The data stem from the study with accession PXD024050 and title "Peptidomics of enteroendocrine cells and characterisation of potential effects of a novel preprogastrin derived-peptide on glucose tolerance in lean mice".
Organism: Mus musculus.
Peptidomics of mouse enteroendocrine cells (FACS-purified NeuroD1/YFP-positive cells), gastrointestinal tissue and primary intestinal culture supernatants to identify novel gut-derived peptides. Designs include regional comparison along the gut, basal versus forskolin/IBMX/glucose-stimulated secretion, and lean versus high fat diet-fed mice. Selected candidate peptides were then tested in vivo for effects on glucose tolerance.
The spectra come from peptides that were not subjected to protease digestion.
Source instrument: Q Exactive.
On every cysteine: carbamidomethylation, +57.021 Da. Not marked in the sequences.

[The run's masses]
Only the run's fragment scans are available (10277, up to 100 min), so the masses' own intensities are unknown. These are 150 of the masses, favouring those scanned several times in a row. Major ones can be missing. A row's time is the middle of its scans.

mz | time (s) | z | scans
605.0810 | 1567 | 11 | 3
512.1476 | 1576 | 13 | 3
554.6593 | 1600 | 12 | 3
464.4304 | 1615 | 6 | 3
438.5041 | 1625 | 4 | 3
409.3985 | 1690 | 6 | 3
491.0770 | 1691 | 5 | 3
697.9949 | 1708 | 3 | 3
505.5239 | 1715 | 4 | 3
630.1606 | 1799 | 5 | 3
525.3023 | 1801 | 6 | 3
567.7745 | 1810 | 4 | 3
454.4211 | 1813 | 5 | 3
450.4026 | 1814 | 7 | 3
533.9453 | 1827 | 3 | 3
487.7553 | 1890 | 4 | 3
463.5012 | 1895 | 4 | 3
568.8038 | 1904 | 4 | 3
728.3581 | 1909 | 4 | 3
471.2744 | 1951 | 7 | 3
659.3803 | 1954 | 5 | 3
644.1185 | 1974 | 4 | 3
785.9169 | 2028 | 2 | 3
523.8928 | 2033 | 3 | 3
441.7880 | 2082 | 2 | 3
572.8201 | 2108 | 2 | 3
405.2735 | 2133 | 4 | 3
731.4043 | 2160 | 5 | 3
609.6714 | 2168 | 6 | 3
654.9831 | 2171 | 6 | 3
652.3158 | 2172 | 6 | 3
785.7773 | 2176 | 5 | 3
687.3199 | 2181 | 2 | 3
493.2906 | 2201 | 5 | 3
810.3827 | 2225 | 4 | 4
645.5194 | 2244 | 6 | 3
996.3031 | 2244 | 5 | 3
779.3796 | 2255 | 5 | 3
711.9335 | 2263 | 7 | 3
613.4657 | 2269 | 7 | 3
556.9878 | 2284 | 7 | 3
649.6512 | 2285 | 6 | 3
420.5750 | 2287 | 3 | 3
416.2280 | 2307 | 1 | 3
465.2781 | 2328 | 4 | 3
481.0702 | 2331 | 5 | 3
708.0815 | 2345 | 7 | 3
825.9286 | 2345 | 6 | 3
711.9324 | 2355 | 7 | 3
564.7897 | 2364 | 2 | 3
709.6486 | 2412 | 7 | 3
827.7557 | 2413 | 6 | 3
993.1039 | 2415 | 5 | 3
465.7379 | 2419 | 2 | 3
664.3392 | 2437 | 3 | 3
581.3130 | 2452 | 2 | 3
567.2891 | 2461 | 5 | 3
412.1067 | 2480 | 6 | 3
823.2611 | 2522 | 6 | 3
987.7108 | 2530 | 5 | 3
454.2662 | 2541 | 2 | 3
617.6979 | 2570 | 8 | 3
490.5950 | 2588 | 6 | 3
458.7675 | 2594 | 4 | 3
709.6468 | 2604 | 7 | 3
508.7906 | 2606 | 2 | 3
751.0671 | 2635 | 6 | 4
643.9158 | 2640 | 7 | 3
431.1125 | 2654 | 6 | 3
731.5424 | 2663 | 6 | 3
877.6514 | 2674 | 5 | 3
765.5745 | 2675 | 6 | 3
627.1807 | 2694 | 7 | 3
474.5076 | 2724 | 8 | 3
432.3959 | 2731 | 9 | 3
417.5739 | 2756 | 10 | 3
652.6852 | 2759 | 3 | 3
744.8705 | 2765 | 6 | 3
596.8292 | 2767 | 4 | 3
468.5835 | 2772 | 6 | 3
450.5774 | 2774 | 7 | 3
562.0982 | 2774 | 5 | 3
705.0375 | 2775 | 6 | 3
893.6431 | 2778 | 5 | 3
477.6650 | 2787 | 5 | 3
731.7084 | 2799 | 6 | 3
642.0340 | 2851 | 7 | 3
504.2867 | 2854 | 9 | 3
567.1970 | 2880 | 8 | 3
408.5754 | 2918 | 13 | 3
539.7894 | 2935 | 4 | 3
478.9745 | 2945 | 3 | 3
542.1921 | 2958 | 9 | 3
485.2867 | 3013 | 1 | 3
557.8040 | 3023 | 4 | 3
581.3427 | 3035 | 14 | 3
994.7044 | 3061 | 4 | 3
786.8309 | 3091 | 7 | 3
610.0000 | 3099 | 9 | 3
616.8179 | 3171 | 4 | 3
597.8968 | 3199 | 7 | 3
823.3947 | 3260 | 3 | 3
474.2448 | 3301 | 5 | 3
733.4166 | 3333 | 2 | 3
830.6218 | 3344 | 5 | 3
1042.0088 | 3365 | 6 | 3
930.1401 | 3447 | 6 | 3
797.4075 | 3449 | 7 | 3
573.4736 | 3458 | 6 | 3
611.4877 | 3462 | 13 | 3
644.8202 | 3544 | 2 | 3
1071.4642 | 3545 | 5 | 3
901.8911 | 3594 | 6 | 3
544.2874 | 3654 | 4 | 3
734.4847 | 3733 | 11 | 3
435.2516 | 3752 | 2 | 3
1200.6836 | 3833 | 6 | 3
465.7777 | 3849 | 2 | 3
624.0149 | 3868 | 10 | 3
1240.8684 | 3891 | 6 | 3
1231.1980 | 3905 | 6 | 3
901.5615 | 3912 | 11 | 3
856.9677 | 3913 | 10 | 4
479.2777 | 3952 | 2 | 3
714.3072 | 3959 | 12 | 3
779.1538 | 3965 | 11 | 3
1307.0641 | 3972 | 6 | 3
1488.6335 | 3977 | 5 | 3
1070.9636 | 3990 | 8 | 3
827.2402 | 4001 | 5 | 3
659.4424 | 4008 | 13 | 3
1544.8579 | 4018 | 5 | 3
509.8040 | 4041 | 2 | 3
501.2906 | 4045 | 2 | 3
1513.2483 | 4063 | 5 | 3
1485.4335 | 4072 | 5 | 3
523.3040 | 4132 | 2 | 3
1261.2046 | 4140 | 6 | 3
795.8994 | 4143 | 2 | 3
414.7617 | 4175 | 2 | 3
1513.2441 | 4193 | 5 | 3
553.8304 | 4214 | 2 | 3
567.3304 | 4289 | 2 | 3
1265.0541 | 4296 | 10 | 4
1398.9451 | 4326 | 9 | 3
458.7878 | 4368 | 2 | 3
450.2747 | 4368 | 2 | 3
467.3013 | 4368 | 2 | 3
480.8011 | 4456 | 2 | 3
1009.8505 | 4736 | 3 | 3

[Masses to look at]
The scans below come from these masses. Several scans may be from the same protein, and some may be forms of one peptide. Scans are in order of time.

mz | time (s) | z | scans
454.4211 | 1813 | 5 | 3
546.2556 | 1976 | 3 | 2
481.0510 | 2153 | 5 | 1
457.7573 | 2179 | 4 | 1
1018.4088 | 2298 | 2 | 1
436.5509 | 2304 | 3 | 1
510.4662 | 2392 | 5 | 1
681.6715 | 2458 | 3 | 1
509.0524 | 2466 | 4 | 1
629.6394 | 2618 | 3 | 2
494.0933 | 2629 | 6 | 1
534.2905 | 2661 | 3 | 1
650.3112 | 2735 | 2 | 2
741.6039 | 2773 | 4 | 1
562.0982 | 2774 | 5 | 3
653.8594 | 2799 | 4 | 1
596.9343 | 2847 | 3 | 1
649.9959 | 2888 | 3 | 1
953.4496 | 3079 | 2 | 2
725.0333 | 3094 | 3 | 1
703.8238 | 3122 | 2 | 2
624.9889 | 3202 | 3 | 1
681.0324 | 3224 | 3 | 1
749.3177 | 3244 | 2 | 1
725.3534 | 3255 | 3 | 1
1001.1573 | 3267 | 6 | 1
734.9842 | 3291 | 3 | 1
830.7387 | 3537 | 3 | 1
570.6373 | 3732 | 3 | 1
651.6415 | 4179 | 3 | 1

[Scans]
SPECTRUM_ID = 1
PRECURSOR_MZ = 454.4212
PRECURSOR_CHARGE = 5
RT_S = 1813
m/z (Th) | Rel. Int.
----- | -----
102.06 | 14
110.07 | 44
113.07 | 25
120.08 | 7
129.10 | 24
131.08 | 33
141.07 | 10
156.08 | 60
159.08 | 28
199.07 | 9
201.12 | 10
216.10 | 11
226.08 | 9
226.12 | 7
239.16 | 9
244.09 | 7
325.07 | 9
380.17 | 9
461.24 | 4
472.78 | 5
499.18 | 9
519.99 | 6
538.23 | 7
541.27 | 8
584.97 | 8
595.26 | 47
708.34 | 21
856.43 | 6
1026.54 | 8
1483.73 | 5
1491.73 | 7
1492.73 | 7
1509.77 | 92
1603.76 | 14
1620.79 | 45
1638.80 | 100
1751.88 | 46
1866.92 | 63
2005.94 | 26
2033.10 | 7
What it could be:
1. GTNEDLEQRQFNKLGSASHH (99%)
From: Gastrin (Gast, P48757)
Peak identities:
| m/z | ion |
|---|---|
| 102.06 | imm. E |
| 110.07 | imm. H |
| 120.08 | imm. F |
| 131.08 | a(2) |
| 141.07 | b(2)-H2O |
| 156.08 | y(1) |
| 159.08 | b(2) |
| 216.10 | internal TN |
| 226.08 | internal NE-H2O |
| 244.09 | internal NE |
| 380.17 | y(3) |
| 461.24 | y(12) 3+ |
| 499.18 | b(5)-H2O |
| 538.23 | y(5) |
| 595.26 | y(6) |
| 708.34 | y(7) |
| 1492.73 | y(13)-NH3 |
| 1509.77 | y(13) |
| 1620.79 | y(14)-H2O |
| 1638.80 | y(14) |
| 1751.88 | y(15) |
| 1866.92 | y(16) |

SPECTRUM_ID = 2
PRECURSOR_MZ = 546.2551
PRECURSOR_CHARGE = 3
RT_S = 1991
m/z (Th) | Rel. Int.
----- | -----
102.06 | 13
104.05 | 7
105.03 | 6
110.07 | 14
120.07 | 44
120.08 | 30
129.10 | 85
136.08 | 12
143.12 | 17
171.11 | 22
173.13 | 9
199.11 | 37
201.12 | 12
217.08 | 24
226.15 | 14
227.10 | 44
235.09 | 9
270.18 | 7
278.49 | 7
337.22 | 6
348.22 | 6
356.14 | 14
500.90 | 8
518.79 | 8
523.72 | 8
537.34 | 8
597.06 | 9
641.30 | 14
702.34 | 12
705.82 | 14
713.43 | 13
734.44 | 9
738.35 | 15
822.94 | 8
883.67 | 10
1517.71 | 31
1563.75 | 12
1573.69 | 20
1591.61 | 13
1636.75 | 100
What it could be:
1. PEEVSKDNPKFMDT (90%)
From: Clusterin (Clu, Q06890)
Peak identities:
| m/z | ion |
|---|---|
| 102.06 | y(1)-H2O |
| 104.05 | imm. M |
| 120.07 | y(1) |
| 120.08 | imm. F |
| 199.11 | a(2) |
| 217.08 | y(2)-H2O |
| 227.10 | b(2) |
| 235.09 | y(2) |
| 356.14 | b(3) |
| 641.30 | y(5) |
| 705.82 | y(12) 2+ |
| 738.35 | y(6) |
| 1517.71 | b(13) |
| 1636.75 | precursor |

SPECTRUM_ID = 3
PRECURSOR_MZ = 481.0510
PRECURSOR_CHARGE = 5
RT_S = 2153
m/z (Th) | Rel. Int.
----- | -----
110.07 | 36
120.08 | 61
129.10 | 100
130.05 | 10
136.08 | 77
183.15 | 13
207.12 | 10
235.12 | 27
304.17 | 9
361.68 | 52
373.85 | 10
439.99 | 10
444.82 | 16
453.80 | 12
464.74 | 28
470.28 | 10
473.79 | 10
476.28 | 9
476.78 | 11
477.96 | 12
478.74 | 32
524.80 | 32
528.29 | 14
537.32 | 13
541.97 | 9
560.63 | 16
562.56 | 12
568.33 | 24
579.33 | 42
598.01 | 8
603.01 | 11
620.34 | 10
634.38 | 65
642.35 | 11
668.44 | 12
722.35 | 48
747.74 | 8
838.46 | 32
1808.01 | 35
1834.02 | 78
What it could be:
1. ARELHDPHYFSPIGFPHKRP (99%)
From: Clusterin (Clu, Q06890)
Peak identities:
| m/z | ion |
|---|---|
| 110.07 | imm. H |
| 120.08 | imm. F |
| 136.08 | imm. Y |
| 207.12 | internal PH-CO |
| 235.12 | internal PH |
| 304.17 | b(5) 2+ |
| 361.68 | b(6) 2+ |
| 373.85 | b(9) 3+ |
| 470.28 | b(4) |
| 476.28 | y(8) 2+ |
| 478.74 | b(8) 2+ |
| 524.80 | y(9) 2+ |
| 528.29 | y(13) 3+ |
| 537.32 | y(4) |
| 560.63 | y(14) 3+ |
| 568.33 | y(10) 2+ |
| 634.38 | y(5) |
| 722.35 | b(6) |
| 838.46 | y(7) |

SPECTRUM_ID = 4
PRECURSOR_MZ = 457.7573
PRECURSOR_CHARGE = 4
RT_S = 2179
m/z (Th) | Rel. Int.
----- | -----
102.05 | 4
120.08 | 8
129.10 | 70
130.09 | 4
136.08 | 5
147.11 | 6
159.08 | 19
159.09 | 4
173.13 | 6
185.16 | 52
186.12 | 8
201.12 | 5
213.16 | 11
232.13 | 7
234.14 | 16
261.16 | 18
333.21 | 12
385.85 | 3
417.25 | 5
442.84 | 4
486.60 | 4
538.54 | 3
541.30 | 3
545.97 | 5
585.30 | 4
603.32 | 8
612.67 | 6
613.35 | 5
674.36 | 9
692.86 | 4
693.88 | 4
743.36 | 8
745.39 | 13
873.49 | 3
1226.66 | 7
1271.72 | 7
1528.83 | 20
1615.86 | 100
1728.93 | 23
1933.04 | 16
What it could be:
1. VLSAADKGNVKAAWGKVGG (99%)
From: Hemoglobin subunit alpha (HBA, P01966, Bos taurus) (or a close relative), a common contaminant
Peak identities:
| m/z | ion |
|---|---|
| 159.08 | internal SA |
| 159.09 | imm. W |
| 173.13 | internal LS-CO |
| 185.16 | a(2) |
| 186.12 | internal KG |
| 201.12 | internal LS |
| 213.16 | b(2) |
| 232.13 | y(3) |
| 417.25 | y(5) |
| 486.60 | y(15) 3+ |
| 603.32 | y(6) |
| 613.35 | b(13) 2+ |
| 674.36 | y(7) |
| 693.88 | y(14) 2+ |
| 745.39 | y(8) |
| 873.49 | y(9) |
| 1271.72 | y(13) |
| 1528.83 | y(16) |
| 1615.86 | y(17) |
| 1728.93 | y(18) |

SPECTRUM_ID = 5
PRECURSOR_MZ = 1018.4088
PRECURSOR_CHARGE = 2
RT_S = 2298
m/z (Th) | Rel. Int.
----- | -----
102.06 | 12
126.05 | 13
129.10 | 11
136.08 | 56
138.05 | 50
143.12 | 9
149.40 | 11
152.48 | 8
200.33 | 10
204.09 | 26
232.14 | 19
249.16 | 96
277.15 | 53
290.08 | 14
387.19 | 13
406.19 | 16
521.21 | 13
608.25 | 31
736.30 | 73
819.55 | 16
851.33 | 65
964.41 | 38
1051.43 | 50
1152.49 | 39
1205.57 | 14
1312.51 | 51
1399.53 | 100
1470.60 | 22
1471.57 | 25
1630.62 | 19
What it could be:
1. YLECASCTSLDQSCERG (99%)
From: Urokinase plasminogen activator surface receptor (Plaur, P35456)
Peak identities:
| m/z | ion |
|---|---|
| 102.06 | imm. E |
| 136.08 | imm. Y |
| 232.14 | y(2) |
| 249.16 | a(2) |
| 277.15 | b(2) |
| 290.08 | internal EC |
| 406.19 | b(3) |
| 521.21 | y(4) |
| 608.25 | y(5) |
| 736.30 | y(6) |
| 851.33 | y(7) |
| 964.41 | y(8) |
| 1051.43 | y(9) |
| 1152.49 | y(10) |
| 1312.51 | y(11) |
| 1399.53 | y(12) |
| 1470.60 | y(13) |
| 1630.62 | y(14) |

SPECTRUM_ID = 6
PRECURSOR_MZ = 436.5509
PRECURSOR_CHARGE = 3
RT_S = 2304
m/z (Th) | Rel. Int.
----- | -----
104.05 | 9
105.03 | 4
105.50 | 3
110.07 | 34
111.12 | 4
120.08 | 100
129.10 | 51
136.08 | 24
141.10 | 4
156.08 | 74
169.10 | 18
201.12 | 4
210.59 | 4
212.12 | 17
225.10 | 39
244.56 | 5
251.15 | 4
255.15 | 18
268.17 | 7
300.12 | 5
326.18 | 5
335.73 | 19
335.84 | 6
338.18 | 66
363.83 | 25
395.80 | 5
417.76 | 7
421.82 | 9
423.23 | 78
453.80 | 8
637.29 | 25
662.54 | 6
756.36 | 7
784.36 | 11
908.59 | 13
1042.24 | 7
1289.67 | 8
What it could be:
1. SHLPSDFTPAVH (99%)
From: Hemoglobin subunit alpha (HBA, P01966, Bos taurus) (or a close relative), a common contaminant
Peak identities:
| m/z | ion |
|---|---|
| 110.07 | imm. H |
| 120.08 | imm. F |
| 141.10 | internal PA-CO |
| 156.08 | y(1) |
| 169.10 | internal PA |
| 212.12 | y(4) 2+ |
| 225.10 | b(2) |
| 251.15 | internal HL |
| 255.15 | y(2) |
| 268.17 | internal PAV |
| 300.12 | internal PSD |
| 326.18 | y(3) |
| 338.18 | b(3) |
| 423.23 | y(4) |
| 637.29 | b(6) |
| 756.36 | a(7) |
| 784.36 | b(7) |

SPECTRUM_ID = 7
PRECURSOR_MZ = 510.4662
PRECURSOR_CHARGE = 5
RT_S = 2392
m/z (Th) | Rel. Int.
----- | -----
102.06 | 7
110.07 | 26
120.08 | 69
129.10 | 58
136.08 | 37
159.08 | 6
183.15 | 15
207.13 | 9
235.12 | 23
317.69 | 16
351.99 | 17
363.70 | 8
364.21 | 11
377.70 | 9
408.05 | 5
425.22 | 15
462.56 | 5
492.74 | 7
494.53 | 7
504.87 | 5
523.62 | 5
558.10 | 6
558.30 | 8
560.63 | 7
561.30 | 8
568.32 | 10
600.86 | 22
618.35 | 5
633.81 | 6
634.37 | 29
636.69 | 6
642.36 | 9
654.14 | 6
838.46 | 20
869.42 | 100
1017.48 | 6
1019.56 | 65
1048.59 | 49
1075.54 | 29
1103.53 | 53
Relative to scan 3, the neutral mass is about 147.08 Da heavier. Recurring here: scan 3's y(5), y(7), y(10) 2+ and y(14) 3+. Shifted by that mass, divided by the ion's charge: that scan's b(5) 2+ to 377.70 (b(6) 2+ here), b(6) to 869.42 (b(7) here).
What it could be:
1. FARELHDPHYFSPIGFPHKRP (90%)
From: Clusterin (Clu, Q06890)
Peak identities:
| m/z | ion |
|---|---|
| 102.06 | imm. E |
| 110.07 | imm. H |
| 120.08 | imm. F |
| 136.08 | imm. Y |
| 235.12 | internal PH |
| 317.69 | y(5) 2+ |
| 377.70 | b(6) 2+ |
| 560.63 | y(14) 3+ |
| 568.32 | y(10) 2+ |
| 633.81 | b(10) 2+ |
| 634.37 | y(5) |
| 838.46 | y(7) |
| 869.42 | b(7) |
| 1048.59 | y(9) |
| 1075.54 | a(9) |
| 1103.53 | b(9) |

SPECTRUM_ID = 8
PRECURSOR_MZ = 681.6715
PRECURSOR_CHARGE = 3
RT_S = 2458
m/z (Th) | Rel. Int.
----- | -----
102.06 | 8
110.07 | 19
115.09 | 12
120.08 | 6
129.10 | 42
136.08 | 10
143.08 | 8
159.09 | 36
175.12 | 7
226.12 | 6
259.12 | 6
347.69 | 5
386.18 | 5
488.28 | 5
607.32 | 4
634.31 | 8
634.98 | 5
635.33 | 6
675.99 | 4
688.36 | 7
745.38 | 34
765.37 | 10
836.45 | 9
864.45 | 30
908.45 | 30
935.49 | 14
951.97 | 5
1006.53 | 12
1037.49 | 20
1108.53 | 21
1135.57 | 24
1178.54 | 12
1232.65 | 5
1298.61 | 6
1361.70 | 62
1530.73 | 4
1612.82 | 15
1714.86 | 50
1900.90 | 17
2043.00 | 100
What it could be:
1. AAWGKVGGHAAEYGAEALER (99%)
From: Hemoglobin subunit alpha (HBA, P01966, Bos taurus) (or a close relative), a common contaminant
Peak identities:
| m/z | ion |
|---|---|
| 102.06 | imm. E |
| 110.07 | imm. H |
| 115.09 | a(2) |
| 136.08 | imm. Y |
| 143.08 | b(2) |
| 159.09 | imm. W |
| 175.12 | y(1) |
| 386.18 | b(4) |
| 488.28 | y(4) |
| 634.31 | y(18) 3+ |
| 675.99 | precursor-NH3 3+ |
| 688.36 | y(6) |
| 745.38 | y(7) |
| 765.37 | y(15) 2+ |
| 836.45 | a(9) |
| 864.45 | b(9) |
| 908.45 | y(8) |
| 935.49 | b(10) |
| 1006.53 | b(11) |
| 1037.49 | y(9) |
| 1108.53 | y(10) |
| 1135.57 | b(12) |
| 1298.61 | b(13) |
| 1714.86 | y(17) |
| 1900.90 | y(18) |
| 2043.00 | precursor |

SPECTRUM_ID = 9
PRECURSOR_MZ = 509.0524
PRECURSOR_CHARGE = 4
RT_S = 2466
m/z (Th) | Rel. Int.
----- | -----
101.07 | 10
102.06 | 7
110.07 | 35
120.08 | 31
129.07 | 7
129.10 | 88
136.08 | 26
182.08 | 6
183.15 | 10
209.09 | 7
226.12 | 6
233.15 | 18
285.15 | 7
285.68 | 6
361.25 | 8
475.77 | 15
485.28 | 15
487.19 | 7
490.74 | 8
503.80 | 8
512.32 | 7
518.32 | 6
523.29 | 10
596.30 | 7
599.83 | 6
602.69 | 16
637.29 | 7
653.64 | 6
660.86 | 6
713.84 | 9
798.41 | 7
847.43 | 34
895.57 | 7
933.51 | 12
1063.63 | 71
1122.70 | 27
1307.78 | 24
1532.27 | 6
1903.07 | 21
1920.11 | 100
What it could be:
1. INKEIQNAVQGVKHIKTL (99%)
From: Clusterin (Clu, Q06890)
Peak identities:
| m/z | ion |
|---|---|
| 101.07 | imm. Q |
| 102.06 | imm. E |
| 110.07 | imm. H |
| 233.15 | y(2) |
| 285.15 | internal NAV |
| 361.25 | y(3) |
| 485.28 | b(4) |
| 503.80 | y(9)-NH3 2+ |
| 512.32 | y(9) 2+ |
| 602.69 | y(16) 3+ |
| 895.57 | y(8) |
| 1122.70 | y(10) |
| 1307.78 | y(12) |
| 1903.07 | y(17)-NH3 |
| 1920.11 | y(17) |

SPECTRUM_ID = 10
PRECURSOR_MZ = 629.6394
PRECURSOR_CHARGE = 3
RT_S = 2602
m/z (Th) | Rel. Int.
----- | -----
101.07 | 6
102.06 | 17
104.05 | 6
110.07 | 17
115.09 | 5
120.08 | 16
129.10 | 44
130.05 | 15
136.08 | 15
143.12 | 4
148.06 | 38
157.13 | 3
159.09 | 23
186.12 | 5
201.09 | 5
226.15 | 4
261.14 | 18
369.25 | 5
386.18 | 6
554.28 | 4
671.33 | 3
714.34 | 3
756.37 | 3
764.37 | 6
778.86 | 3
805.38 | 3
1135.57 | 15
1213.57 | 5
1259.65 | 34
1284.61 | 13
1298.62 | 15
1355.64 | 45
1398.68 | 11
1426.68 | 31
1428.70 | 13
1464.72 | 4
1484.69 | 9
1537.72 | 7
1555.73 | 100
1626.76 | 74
Against scan 8, this peptide measures about 156.10 Da lighter. The peaks in common include that scan's b(4), b(12) and b(13).
What it could be:
1. AAWGKVGGHAAEYGAEALE (70%)
2. AAWGKIGGHGAEYGAEALE (20%)
The fragments do not clearly separate these candidates.
From: Hemoglobin subunit alpha (HBA, P01966, Bos taurus) (or a close relative), a common contaminant, if the peptide is right
Peak identities (first sequence):
| m/z | ion |
|---|---|
| 102.06 | imm. E |
| 110.07 | imm. H |
| 115.09 | a(2) |
| 130.05 | y(1)-H2O |
| 136.08 | imm. Y |
| 148.06 | y(1) |
| 159.09 | imm. W |
| 186.12 | internal GK |
| 201.09 | internal AE |
| 261.14 | y(2) |
| 386.18 | b(4) |
| 805.38 | b(17)-NH3 2+ |
| 1135.57 | b(12) |
| 1298.62 | b(13) |
| 1355.64 | b(14) |
| 1398.68 | a(15) |
| 1426.68 | b(15) |
| 1484.69 | y(15)-NH3 |
| 1537.72 | b(16)-H2O |
| 1555.73 | b(16) |
| 1626.76 | b(17) |

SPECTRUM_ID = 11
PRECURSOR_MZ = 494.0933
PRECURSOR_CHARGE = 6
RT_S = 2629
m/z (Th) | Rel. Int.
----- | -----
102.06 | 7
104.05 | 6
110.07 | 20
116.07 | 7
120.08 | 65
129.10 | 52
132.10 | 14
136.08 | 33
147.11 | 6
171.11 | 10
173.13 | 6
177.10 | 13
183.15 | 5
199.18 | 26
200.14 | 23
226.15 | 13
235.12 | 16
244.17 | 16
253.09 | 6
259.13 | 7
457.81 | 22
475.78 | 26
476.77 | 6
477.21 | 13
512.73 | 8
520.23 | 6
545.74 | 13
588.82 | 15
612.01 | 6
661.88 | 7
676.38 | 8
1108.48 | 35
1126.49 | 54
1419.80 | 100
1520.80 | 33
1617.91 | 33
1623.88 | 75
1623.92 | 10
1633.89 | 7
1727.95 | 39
What it could be:
1. ELHDPHYFSPIGFPHKRPHFLYPK (90%)
From: Clusterin (Clu, Q06890)
Peak identities:
| m/z | ion |
|---|---|
| 102.06 | a(1) |
| 110.07 | imm. H |
| 120.08 | imm. F |
| 129.10 | y(1)-H2O |
| 136.08 | imm. Y |
| 147.11 | y(1) |
| 171.11 | internal IG |
| 226.15 | y(2)-H2O |
| 235.12 | internal PH |
| 244.17 | y(2) |
| 253.09 | internal HD |
| 477.21 | b(4)-H2O |
| 520.23 | b(8) 2+ |
| 612.01 | y(15) 3+ |
| 661.88 | y(10) 2+ |
| 1108.48 | b(9)-H2O |
| 1126.49 | b(9) |
| 1419.80 | y(11) |
| 1623.88 | y(13) |

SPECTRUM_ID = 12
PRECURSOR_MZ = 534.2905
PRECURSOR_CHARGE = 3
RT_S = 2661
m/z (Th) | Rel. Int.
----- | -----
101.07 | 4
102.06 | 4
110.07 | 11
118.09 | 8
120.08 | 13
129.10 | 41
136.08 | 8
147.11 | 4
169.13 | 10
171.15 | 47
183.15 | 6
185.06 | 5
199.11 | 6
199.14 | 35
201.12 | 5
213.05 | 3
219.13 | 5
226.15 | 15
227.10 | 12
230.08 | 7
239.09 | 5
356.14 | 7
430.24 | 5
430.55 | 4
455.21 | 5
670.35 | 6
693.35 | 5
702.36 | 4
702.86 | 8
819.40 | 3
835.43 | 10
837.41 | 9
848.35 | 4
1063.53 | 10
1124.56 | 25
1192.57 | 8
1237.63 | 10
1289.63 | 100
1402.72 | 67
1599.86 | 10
What it could be:
1. VVLPEEVSKDNPKF (90%)
From: Clusterin (Clu, Q06890)
Peak identities:
| m/z | ion |
|---|---|
| 102.06 | imm. E |
| 120.08 | imm. F |
| 171.15 | a(2) |
| 199.11 | internal PE-CO |
| 199.14 | b(2) |
| 226.15 | internal PK |
| 227.10 | internal PE |
| 230.08 | internal DN |
| 356.14 | internal PEE |
| 430.55 | y(11) 3+ |
| 455.21 | internal PEEV |
| 693.35 | y(12)-NH3 2+ |
| 835.43 | y(7) |
| 1063.53 | y(9) |
| 1192.57 | y(10) |
| 1289.63 | y(11) |
| 1402.72 | y(12) |

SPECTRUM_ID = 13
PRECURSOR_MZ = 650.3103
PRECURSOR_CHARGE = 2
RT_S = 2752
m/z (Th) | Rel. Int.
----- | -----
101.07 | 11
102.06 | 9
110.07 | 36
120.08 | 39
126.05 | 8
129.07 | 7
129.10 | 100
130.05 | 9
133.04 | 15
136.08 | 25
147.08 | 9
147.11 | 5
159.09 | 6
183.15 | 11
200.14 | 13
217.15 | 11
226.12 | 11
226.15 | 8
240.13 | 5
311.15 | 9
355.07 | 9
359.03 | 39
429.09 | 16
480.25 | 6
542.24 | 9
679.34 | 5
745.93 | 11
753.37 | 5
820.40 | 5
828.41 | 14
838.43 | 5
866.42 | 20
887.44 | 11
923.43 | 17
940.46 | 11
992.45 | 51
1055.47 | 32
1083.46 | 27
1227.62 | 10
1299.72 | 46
What it could be:
1. PGHLQEGFGCVV (90%)
From: SERPINE1 mRNA-binding protein 1 (Serbp1, Q9CY58)
Peak identities:
| m/z | ion |
|---|---|
| 101.07 | imm. Q |
| 102.06 | imm. E |
| 110.07 | imm. H |
| 120.08 | imm. F |
| 133.04 | imm. C(cam) |
| 217.15 | y(2) |
| 542.24 | b(10) 2+ |
| 866.42 | b(8) |
| 923.43 | b(9) |
| 1055.47 | a(10) |
| 1083.46 | b(10) |

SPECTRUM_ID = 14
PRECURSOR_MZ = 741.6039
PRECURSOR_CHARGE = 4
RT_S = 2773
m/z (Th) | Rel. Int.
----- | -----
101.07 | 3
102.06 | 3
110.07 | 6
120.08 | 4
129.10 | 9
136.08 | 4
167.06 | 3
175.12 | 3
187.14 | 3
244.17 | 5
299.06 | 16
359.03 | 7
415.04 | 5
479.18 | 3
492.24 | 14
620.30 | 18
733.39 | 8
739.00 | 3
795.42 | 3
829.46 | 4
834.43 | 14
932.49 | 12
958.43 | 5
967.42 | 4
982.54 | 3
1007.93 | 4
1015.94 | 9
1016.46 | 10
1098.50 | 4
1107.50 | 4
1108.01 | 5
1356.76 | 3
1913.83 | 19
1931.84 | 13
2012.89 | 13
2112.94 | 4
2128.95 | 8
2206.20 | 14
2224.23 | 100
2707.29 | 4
What it could be:
1. EQSLQCRYPTEHCIEVVTLQSTER (90%)
From: Urokinase plasminogen activator surface receptor (Plaur, P35456)
Peak identities:
| m/z | ion |
|---|---|
| 101.07 | imm. Q |
| 102.06 | a(1) |
| 110.07 | imm. H |
| 136.08 | imm. Y |
| 175.12 | y(1) |
| 492.24 | y(4) |
| 620.30 | y(5) |
| 733.39 | y(6) |
| 834.43 | y(7) |
| 1107.50 | b(18)-NH3 2+ |
| 1913.83 | b(15)-H2O |
| 1931.84 | b(15) |
| 2012.89 | b(16)-H2O |
| 2112.94 | b(17)-NH3 |

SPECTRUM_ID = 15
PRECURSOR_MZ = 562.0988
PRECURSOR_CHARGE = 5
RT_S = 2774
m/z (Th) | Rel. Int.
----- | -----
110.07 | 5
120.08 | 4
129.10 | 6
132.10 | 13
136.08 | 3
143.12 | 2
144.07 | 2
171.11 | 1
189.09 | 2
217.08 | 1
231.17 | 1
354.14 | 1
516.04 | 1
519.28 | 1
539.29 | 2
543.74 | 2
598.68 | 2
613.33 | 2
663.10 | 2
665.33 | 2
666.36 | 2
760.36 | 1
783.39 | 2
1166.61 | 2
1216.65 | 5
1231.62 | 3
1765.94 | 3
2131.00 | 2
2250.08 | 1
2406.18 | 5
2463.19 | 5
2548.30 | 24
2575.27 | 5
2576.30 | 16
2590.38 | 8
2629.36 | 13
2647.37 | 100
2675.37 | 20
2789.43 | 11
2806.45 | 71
What it could be:
1. DTHKSEIAHRFKDLGEEHFKGLVL (90%)
From: Albumin (ALB, P02769, Bos taurus), a common contaminant
Peak identities:
| m/z | ion |
|---|---|
| 110.07 | imm. H |
| 120.08 | imm. F |
| 132.10 | y(1) |
| 189.09 | a(2) |
| 217.08 | b(2) |
| 231.17 | y(2) |
| 354.14 | b(3) |
| 665.33 | b(17) 3+ |
| 783.39 | b(13) 2+ |
| 2131.00 | b(18) |
| 2406.18 | b(20) |
| 2463.19 | b(21) |
| 2548.30 | a(22) |
| 2576.30 | b(22) |
| 2590.38 | y(22) |
| 2647.37 | a(23) |
| 2675.37 | b(23) |
| 2806.45 | precursor |

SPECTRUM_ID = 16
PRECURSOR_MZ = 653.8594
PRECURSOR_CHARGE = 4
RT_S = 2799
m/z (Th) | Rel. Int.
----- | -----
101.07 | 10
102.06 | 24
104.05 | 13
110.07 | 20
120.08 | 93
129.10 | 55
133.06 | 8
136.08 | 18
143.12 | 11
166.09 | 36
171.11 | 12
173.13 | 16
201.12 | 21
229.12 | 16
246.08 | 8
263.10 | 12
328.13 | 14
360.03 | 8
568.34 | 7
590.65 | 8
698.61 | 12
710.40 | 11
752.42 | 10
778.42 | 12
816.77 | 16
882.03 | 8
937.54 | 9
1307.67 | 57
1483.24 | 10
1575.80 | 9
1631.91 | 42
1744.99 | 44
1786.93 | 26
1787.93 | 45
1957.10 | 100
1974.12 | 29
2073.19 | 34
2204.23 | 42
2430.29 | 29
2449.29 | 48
What it could be:
1. VELLKHKPKATEEQLKTVMENF (90%)
From: Albumin (ALB, P02769, Bos taurus), a common contaminant
Peak identities:
| m/z | ion |
|---|---|
| 101.07 | imm. Q |
| 102.06 | imm. E |
| 104.05 | imm. M |
| 110.07 | imm. H |
| 120.08 | imm. F |
| 166.09 | y(1) |
| 201.12 | a(2) |
| 229.12 | b(2) |
| 263.10 | y(2)-NH3 |
| 752.42 | b(13) 2+ |
| 778.42 | b(20) 3+ |
| 1631.91 | b(14) |
| 1744.99 | b(15) |
| 1957.10 | b(17)-NH3 |
| 1974.12 | b(17) |
| 2073.19 | b(18) |
| 2204.23 | b(19) |
| 2430.29 | b(21)-NH3 |

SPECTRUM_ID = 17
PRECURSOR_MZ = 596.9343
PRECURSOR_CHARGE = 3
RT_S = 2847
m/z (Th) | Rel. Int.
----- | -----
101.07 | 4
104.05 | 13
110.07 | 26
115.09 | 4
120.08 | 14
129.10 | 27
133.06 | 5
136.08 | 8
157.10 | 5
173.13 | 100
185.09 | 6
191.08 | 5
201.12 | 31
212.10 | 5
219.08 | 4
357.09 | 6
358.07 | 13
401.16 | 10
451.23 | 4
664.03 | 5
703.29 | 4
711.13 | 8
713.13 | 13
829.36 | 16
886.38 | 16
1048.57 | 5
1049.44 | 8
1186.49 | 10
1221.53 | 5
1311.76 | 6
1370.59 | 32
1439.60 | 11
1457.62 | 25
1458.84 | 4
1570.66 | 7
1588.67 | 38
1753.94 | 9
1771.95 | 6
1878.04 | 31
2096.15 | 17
What it could be:
1. SLMSPSHYGPPSFHNM (99%)
From: Clusterin (Clu, Q06890)
Peak identities:
| m/z | ion |
|---|---|
| 104.05 | imm. M |
| 110.07 | imm. H |
| 120.08 | imm. F |
| 136.08 | imm. Y |
| 157.10 | internal SP-CO |
| 173.13 | a(2) |
| 185.09 | internal SP |
| 191.08 | internal MS-CO |
| 201.12 | b(2) |
| 219.08 | internal MS |
| 401.16 | y(3) |
| 829.36 | y(7) |
| 886.38 | y(8) |
| 1049.44 | y(9) |
| 1186.49 | y(10) |
| 1370.59 | y(12) |
| 1439.60 | y(13)-H2O |
| 1457.62 | y(13) |
| 1570.66 | y(14)-H2O |
| 1588.67 | y(14) |

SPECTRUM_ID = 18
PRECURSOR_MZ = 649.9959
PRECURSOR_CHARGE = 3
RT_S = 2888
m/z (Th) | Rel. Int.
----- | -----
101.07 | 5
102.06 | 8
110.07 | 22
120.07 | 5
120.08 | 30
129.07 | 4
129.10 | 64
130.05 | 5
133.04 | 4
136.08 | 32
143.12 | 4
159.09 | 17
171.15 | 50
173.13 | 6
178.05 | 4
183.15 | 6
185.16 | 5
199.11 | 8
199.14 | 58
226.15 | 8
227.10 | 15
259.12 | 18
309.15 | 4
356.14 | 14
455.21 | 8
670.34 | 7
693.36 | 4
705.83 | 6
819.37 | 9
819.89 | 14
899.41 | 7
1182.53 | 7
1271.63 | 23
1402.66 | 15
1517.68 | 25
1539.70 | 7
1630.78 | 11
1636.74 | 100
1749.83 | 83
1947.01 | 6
Compared with scan 12, the neutral mass is about 347.12 Da heavier. The peaks in common include scan 12's b(2). Shifted by that mass: scan 12's y(7) to 1182.53 (y(10) here), y(10) to 1539.70 (y(13) here), y(11) to 1636.74 (y(14) here), y(12) to 1749.83 (y(15) here).
What it could be:
1. VVLPEEVSKDNPKFMDT (90%)
From: Clusterin (Clu, Q06890)
Peak identities:
| m/z | ion |
|---|---|
| 102.06 | y(1)-H2O |
| 120.07 | y(1) |
| 120.08 | imm. F |
| 171.15 | a(2) |
| 199.11 | internal PE-CO |
| 199.14 | b(2) |
| 226.15 | internal PK |
| 227.10 | internal PE |
| 356.14 | internal PEE |
| 455.21 | internal PEEV |
| 705.83 | y(12) 2+ |
| 1182.53 | y(10) |
| 1539.70 | y(13) |
| 1636.74 | y(14) |
| 1749.83 | y(15) |

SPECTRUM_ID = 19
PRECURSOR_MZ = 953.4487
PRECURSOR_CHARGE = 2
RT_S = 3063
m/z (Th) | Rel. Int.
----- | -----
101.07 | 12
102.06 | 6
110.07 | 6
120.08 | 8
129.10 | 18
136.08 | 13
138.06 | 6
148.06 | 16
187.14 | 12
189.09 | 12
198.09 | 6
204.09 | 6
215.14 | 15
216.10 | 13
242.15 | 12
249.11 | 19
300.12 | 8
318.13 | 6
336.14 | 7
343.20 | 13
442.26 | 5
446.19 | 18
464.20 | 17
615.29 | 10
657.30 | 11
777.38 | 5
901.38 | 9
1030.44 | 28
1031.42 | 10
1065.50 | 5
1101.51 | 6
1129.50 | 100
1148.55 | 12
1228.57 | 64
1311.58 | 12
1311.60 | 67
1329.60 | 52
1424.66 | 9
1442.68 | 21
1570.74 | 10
What it could be:
1. YPTEHCIEVVTLQSTE (99%)
From: Urokinase plasminogen activator surface receptor (Plaur, P35456)
Peak identities:
| m/z | ion |
|---|---|
| 101.07 | imm. Q |
| 102.06 | imm. E |
| 110.07 | imm. H |
| 136.08 | imm. Y |
| 148.06 | y(1) |
| 187.14 | internal TL-CO |
| 189.09 | internal ST |
| 198.09 | internal QS-H2O |
| 215.14 | internal TL |
| 216.10 | internal QS |
| 242.15 | internal LQ |
| 249.11 | y(2) |
| 318.13 | y(3)-H2O |
| 336.14 | y(3) |
| 343.20 | internal TLQ |
| 442.26 | internal VTLQ |
| 446.19 | y(4)-H2O |
| 464.20 | y(4) |
| 777.38 | b(13)-NH3 2+ |
| 901.38 | b(7) |
| 1030.44 | b(8) |
| 1101.51 | a(9) |
| 1129.50 | b(9) |
| 1228.57 | b(10) |
| 1311.60 | b(11)-H2O |
| 1329.60 | b(11) |
| 1424.66 | b(12)-H2O |
| 1442.68 | b(12) |
| 1570.74 | b(13) |

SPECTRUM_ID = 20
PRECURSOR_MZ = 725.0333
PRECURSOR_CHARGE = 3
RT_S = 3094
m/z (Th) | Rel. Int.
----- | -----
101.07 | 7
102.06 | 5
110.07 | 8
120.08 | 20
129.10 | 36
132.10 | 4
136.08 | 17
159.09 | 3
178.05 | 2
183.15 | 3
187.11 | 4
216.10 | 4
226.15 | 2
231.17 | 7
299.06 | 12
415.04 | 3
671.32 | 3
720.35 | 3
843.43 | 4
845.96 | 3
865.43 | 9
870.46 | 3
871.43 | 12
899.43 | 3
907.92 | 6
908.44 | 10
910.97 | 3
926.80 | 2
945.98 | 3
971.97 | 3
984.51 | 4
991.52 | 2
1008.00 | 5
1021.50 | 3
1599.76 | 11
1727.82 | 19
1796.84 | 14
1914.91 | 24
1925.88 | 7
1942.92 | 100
What it could be:
1. NGDRIDSLLESDRQQSQVL (90%)
From: Clusterin (Clu, Q06890)
Peak identities:
| m/z | ion |
|---|---|
| 101.07 | imm. Q |
| 102.06 | imm. E |
| 132.10 | y(1) |
| 216.10 | internal QS |
| 231.17 | y(2) |
| 671.32 | b(6) |
| 843.43 | a(8) |
| 871.43 | b(8) |
| 899.43 | b(16)-NH3 2+ |
| 907.92 | b(16) 2+ |
| 971.97 | b(17) 2+ |
| 984.51 | b(9) |
| 1021.50 | b(18) 2+ |
| 1599.76 | b(14) |
| 1727.82 | b(15) |
| 1796.84 | b(16)-H2O |
| 1925.88 | b(17)-NH3 |
| 1942.92 | b(17) |

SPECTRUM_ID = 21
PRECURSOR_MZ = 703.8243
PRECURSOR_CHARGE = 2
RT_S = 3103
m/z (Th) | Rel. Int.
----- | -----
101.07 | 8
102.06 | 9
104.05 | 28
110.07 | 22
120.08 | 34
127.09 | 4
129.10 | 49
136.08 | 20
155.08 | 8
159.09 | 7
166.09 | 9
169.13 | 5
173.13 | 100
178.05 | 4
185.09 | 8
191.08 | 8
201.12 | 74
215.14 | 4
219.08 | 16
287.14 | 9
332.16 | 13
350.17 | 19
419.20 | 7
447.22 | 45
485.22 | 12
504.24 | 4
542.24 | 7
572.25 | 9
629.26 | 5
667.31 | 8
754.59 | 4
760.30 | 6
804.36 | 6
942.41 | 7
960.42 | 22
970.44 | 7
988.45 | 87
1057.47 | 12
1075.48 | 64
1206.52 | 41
Relative to scan 17, the neutral mass is about 382.15 Da lighter. Shared peaks include scan 17's b(2). Moved by the same mass: that scan's y(7) to 447.22 (y(4) here), y(9) to 667.31 (y(6) here), y(10) to 804.36 (y(7) here), y(12) to 988.45 (y(9) here), y(13) to 1075.48 (y(10) here).
What it could be:
1. SLMSPSHYGPPSF (99%)
From: Clusterin (Clu, Q06890)
Peak identities:
| m/z | ion |
|---|---|
| 104.05 | imm. M |
| 110.07 | imm. H |
| 120.08 | imm. F |
| 127.09 | internal GP-CO |
| 136.08 | imm. Y |
| 155.08 | internal GP |
| 166.09 | y(1) |
| 173.13 | a(2) |
| 185.09 | internal SP |
| 191.08 | internal MS-CO |
| 201.12 | b(2) |
| 219.08 | internal MS |
| 332.16 | b(3) |
| 350.17 | y(3) |
| 419.20 | b(4) |
| 447.22 | y(4) |
| 485.22 | internal PSHY |
| 504.24 | y(5) |
| 542.24 | internal PSHYG |
| 667.31 | y(6) |
| 804.36 | y(7) |
| 942.41 | b(9)-H2O |
| 960.42 | b(9) |
| 970.44 | y(9)-H2O |
| 988.45 | y(9) |
| 1057.47 | b(10) |
| 1075.48 | y(10) |
| 1206.52 | y(11) |

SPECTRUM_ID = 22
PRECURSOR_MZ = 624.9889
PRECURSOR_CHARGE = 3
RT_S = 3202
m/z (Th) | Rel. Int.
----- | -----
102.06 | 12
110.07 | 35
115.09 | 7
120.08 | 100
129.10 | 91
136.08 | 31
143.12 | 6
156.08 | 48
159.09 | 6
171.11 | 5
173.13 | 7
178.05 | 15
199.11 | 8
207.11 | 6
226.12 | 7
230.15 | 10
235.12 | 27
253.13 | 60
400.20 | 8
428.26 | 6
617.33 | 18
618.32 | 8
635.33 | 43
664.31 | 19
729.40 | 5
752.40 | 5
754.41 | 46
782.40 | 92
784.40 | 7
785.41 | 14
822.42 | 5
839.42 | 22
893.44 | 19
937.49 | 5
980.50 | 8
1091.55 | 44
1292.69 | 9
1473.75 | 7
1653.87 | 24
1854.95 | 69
What it could be:
1. RMFLSFPTTKTYFPH (99%)
From: Hemoglobin subunit alpha (HBA, P01966, Bos taurus) (or a close relative), a common contaminant
Peak identities:
| m/z | ion |
|---|---|
| 110.07 | imm. H |
| 120.08 | imm. F |
| 136.08 | imm. Y |
| 156.08 | y(1) |
| 171.11 | internal PT-CO |
| 199.11 | internal PT |
| 230.15 | internal TK |
| 235.12 | y(2)-H2O |
| 253.13 | y(2) |
| 400.20 | y(3) |
| 617.33 | b(5)-H2O |
| 635.33 | b(5) |
| 664.31 | y(5) |
| 754.41 | a(6) |
| 782.40 | b(6) |
| 784.40 | y(13)-H2O 2+ |
| 893.44 | y(7) |
| 980.50 | b(8) |
| 1091.55 | y(9) |
| 1292.69 | b(11)-H2O |
| 1473.75 | b(12) |

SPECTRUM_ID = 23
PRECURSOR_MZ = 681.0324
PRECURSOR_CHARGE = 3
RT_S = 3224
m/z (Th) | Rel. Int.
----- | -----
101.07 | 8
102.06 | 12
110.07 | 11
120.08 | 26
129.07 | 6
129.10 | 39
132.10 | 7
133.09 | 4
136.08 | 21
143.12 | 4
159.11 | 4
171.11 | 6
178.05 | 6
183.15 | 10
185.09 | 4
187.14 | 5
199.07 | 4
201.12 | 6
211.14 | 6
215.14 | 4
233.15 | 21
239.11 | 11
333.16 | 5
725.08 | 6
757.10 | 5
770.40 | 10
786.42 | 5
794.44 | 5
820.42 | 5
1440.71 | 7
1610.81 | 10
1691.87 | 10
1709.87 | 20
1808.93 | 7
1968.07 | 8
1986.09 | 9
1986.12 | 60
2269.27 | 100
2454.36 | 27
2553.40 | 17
What it could be:
1. THSEDDKDLSKIAVVAVTI (90%)
From: Amphiregulin (Areg, P31955)
Peak identities:
| m/z | ion |
|---|---|
| 102.06 | imm. E |
| 110.07 | imm. H |
| 132.10 | y(1) |
| 215.14 | y(2)-H2O |
| 233.15 | y(2) |
| 239.11 | b(2) |
| 770.40 | b(14) 2+ |
| 1440.71 | b(13) |
| 1691.87 | b(16)-H2O |
| 1709.87 | b(16) |
| 1808.93 | b(17) |

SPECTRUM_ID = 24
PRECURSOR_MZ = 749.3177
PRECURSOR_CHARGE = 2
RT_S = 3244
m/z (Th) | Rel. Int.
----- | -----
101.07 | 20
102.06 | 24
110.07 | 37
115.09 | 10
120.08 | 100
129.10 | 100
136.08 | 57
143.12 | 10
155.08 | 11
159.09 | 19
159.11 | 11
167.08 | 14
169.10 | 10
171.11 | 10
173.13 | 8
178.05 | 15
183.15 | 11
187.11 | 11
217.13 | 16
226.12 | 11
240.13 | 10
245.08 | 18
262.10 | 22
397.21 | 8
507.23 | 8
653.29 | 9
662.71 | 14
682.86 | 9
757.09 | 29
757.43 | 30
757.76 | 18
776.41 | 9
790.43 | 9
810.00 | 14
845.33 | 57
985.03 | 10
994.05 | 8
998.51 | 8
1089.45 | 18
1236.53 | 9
What it could be:
1. TSEDHFQPFFNE (90%)
From: Prothrombin (F2, P00735, Bos taurus), a common contaminant
Peak identities:
| m/z | ion |
|---|---|
| 101.07 | imm. Q |
| 102.06 | imm. E |
| 110.07 | imm. H |
| 120.08 | imm. F |
| 245.08 | y(2)-NH3 |
| 262.10 | y(2) |
| 653.29 | y(5) |
| 845.33 | b(7) |
| 1089.45 | b(9) |
| 1236.53 | b(10) |

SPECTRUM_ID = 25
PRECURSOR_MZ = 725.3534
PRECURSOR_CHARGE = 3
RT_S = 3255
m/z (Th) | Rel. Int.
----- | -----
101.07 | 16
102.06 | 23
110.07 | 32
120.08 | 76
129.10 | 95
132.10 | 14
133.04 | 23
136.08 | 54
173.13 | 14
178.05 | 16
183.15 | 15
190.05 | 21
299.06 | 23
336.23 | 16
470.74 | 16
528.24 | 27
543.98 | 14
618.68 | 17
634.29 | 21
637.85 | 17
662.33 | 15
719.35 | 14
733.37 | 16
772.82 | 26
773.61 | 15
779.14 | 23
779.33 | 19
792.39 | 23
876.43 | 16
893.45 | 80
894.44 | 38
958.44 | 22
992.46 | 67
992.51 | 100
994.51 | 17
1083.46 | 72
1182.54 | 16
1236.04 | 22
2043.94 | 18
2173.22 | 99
What it could be:
1. PGHLQEGFGCVVTNRFDQL (90%)
From: SERPINE1 mRNA-binding protein 1 (Serbp1, Q9CY58)
Peak identities:
| m/z | ion |
|---|---|
| 101.07 | imm. Q |
| 102.06 | imm. E |
| 110.07 | imm. H |
| 120.08 | imm. F |
| 132.10 | y(1) |
| 133.04 | imm. C(cam) |
| 662.33 | b(6) |
| 719.35 | b(7) |
| 792.39 | y(6) |
| 876.43 | y(7)-NH3 |
| 893.45 | y(7) |
| 992.51 | y(8) |
| 1083.46 | b(10) |
| 1182.54 | b(11) |

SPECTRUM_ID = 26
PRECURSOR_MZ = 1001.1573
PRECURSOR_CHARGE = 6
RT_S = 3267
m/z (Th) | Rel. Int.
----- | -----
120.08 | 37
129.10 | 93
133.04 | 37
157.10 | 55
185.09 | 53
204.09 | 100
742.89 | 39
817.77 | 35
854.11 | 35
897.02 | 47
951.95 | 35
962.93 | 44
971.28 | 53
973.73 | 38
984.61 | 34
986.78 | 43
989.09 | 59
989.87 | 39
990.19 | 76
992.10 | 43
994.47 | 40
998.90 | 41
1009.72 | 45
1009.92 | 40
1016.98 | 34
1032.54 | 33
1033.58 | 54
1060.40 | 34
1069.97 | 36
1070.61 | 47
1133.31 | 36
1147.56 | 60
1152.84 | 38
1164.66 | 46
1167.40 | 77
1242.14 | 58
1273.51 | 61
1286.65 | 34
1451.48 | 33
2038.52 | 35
What it could be: no peptide assigned

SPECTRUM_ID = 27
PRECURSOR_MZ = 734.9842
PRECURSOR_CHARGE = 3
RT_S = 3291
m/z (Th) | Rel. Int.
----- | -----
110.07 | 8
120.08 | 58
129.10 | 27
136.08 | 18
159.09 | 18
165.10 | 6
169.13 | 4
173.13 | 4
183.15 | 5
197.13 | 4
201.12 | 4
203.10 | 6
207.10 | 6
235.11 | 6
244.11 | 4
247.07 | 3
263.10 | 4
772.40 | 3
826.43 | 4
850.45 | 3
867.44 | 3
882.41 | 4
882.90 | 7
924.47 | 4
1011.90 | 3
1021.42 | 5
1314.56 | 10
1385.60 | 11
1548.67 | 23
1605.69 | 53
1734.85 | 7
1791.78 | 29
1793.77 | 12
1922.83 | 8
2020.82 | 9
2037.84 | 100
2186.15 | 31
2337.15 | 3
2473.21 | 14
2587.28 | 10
What it could be:
1. QRPRMEEEEEAYGWMDF (80%)
From: Gastrin (Gast, P48757), if the peptide is right
Peak identities:
| m/z | ion |
|---|---|
| 120.08 | imm. F |
| 136.08 | imm. Y |
| 159.09 | imm. W |
| 235.11 | internal AY |
| 244.11 | internal GW |
| 247.07 | internal MD |
| 263.10 | y(2)-H2O |
| 1314.56 | b(10) |
| 1385.60 | b(11) |
| 1548.67 | b(12) |
| 1605.69 | b(13) |
| 1791.78 | b(14) |
| 1922.83 | b(15) |
| 2020.82 | b(16)-NH3 |
| 2037.84 | b(16) |

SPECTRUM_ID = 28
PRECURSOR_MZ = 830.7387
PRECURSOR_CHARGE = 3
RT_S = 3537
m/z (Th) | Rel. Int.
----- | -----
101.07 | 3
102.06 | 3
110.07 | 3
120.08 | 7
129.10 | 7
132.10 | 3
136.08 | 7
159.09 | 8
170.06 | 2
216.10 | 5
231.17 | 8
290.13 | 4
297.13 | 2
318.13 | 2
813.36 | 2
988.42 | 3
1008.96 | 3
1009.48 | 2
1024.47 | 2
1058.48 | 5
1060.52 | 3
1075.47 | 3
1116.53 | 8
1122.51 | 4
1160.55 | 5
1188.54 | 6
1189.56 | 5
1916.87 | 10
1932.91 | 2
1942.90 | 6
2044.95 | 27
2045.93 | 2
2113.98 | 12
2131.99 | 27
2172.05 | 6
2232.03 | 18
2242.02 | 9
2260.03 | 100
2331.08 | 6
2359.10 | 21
Compared with scan 20, this peptide measures about 317.12 Da heavier. Recurring here: that scan's y(1) and y(2). Shifted by that mass: that scan's b(6) to 988.42 (b(8) here), b(8) to 1188.54 (b(10) here), b(14) to 1916.87 (b(16) here), b(15) to 2044.95 (b(17) here), b(17) to 2260.03 (b(19) here).
What it could be:
1. WMNGDRIDSLLESDRQQSQVL (99%)
From: Clusterin (Clu, Q06890)
Peak identities:
| m/z | ion |
|---|---|
| 102.06 | imm. E |
| 132.10 | y(1) |
| 159.09 | imm. W |
| 216.10 | internal QS |
| 231.17 | y(2) |
| 290.13 | a(2) |
| 318.13 | b(2) |
| 988.42 | b(8) |
| 1060.52 | y(9) |
| 1075.47 | b(9) |
| 1160.55 | a(10) |
| 1188.54 | b(10) |
| 1189.56 | y(10) |
| 1916.87 | b(16) |
| 2044.95 | b(17) |
| 2113.98 | b(18)-H2O |
| 2131.99 | b(18) |
| 2232.03 | a(19) |
| 2242.02 | b(19)-H2O |
| 2260.03 | b(19) |
| 2359.10 | b(20) |

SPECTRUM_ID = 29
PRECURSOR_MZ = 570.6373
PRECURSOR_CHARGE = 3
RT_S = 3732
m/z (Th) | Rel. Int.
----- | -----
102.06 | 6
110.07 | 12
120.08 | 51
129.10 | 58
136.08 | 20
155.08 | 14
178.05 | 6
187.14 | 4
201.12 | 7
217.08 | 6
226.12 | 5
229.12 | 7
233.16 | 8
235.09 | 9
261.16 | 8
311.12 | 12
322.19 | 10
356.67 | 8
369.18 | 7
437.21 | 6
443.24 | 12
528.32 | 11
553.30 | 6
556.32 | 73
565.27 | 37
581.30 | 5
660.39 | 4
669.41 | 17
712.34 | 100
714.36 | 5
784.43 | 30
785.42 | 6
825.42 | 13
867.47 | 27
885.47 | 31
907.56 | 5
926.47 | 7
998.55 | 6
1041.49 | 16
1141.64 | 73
What it could be:
1. ARASGIIDTLFQDRF (99%)
From: Clusterin (Clu, Q06890)
Peak identities:
| m/z | ion |
|---|---|
| 120.08 | imm. F |
| 201.12 | internal ID-CO |
| 217.08 | internal DT |
| 229.12 | internal ID |
| 233.16 | internal LF-CO |
| 261.16 | internal LF |
| 322.19 | y(2) |
| 356.67 | y(5) 2+ |
| 437.21 | y(3) |
| 443.24 | b(5) |
| 528.32 | a(6) |
| 556.32 | b(6) |
| 565.27 | y(4) |
| 669.41 | b(7) |
| 712.34 | y(5) |
| 784.43 | b(8) |
| 825.42 | y(6) |
| 867.47 | b(9)-H2O |
| 885.47 | b(9) |
| 926.47 | y(7) |
| 1041.49 | y(8) |

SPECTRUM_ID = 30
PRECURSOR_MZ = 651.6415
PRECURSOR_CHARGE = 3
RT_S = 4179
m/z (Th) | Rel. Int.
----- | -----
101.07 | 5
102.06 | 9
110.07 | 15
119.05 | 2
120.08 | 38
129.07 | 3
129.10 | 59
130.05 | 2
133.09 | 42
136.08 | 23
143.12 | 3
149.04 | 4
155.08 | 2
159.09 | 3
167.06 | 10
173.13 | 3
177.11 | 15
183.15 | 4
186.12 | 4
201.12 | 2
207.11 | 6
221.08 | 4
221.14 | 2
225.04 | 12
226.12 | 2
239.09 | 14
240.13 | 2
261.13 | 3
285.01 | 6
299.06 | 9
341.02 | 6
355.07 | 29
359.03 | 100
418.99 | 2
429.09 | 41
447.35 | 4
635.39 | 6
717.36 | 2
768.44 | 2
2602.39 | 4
What it could be: none found

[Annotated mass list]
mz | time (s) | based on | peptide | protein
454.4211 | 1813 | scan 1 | GTNEDLEQRQFNKLGSASHH | Gast
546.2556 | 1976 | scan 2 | PEEVSKDNPKFMDT | Clu
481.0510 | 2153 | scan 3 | ARELHDPHYFSPIGFPHKRP | Clu
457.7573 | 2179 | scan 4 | VLSAADKGNVKAAWGKVGG | HBA of Bos taurus (or a close relative), a contaminant
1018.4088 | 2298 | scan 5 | YLECASCTSLDQSCERG | Plaur
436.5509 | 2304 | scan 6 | SHLPSDFTPAVH | HBA of Bos taurus (or a close relative), a contaminant
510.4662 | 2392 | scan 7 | FARELHDPHYFSPIGFPHKRP | Clu
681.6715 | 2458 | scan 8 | AAWGKVGGHAAEYGAEALER | HBA of Bos taurus (or a close relative), a contaminant
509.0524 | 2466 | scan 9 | INKEIQNAVQGVKHIKTL | Clu
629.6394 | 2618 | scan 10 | AAWGKVGGHAAEYGAEALE (uncertain) | HBA of Bos taurus (or a close relative), a contaminant, if the peptide is right
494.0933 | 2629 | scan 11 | ELHDPHYFSPIGFPHKRPHFLYPK | Clu
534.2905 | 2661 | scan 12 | VVLPEEVSKDNPKF | Clu
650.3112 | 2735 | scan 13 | PGHLQEGFGCVV | Serbp1
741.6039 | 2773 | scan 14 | EQSLQCRYPTEHCIEVVTLQSTER | Plaur
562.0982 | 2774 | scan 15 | DTHKSEIAHRFKDLGEEHFKGLVL | ALB of Bos taurus, a contaminant
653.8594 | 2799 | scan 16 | VELLKHKPKATEEQLKTVMENF | ALB of Bos taurus, a contaminant
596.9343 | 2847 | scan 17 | SLMSPSHYGPPSFHNM | Clu
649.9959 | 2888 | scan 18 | VVLPEEVSKDNPKFMDT | Clu
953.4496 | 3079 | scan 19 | YPTEHCIEVVTLQSTE | Plaur
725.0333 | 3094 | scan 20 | NGDRIDSLLESDRQQSQVL | Clu
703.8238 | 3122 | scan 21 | SLMSPSHYGPPSF | Clu
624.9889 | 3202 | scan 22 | RMFLSFPTTKTYFPH | HBA of Bos taurus (or a close relative), a contaminant
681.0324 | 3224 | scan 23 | THSEDDKDLSKIAVVAVTI | Areg
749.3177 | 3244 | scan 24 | TSEDHFQPFFNE | F2 of Bos taurus, a contaminant
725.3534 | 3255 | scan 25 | PGHLQEGFGCVVTNRFDQL | Serbp1
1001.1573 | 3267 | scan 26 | unassigned | -
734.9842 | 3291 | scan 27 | QRPRMEEEEEAYGWMDF (uncertain) | Gast, if the peptide is right
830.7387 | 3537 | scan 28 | WMNGDRIDSLLESDRQQSQVL | Clu
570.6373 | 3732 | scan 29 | ARASGIIDTLFQDRF | Clu
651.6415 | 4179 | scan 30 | unassigned | -

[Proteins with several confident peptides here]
- Scans 2, 3, 7, 9, 11, 12, 17, 18, 20, 21, 28 and 29: 12 peptides of Clusterin (Clu, Q06890). These scans cover residues 41-58, 152-172, 180-221, 227-242 and 416-432 of its 448 residues.
- Scans 4, 6, 8 and 22: 4 peptides of Hemoglobin subunit alpha (HBA, P01966, Bos taurus), a common contaminant. These scans cover residues 2-46 and 112-123 of its 142 residues. Scan 10 may belong here too.
- Scans 5, 14 and 19: 3 peptides of Urokinase plasminogen activator surface receptor (Plaur, P35456). These scans cover residues 116-132 and 134-157 of its 327 residues.
- Scans 13 and 25: 2 peptides of SERPINE1 mRNA-binding protein 1 (Serbp1, Q9CY58). These scans cover residues 2-20 of its 407 residues.
- Scans 15 and 16: 2 peptides of Albumin (ALB, P02769, Bos taurus), a common contaminant. These scans cover residues 25-48 and 553-574 of its 607 residues.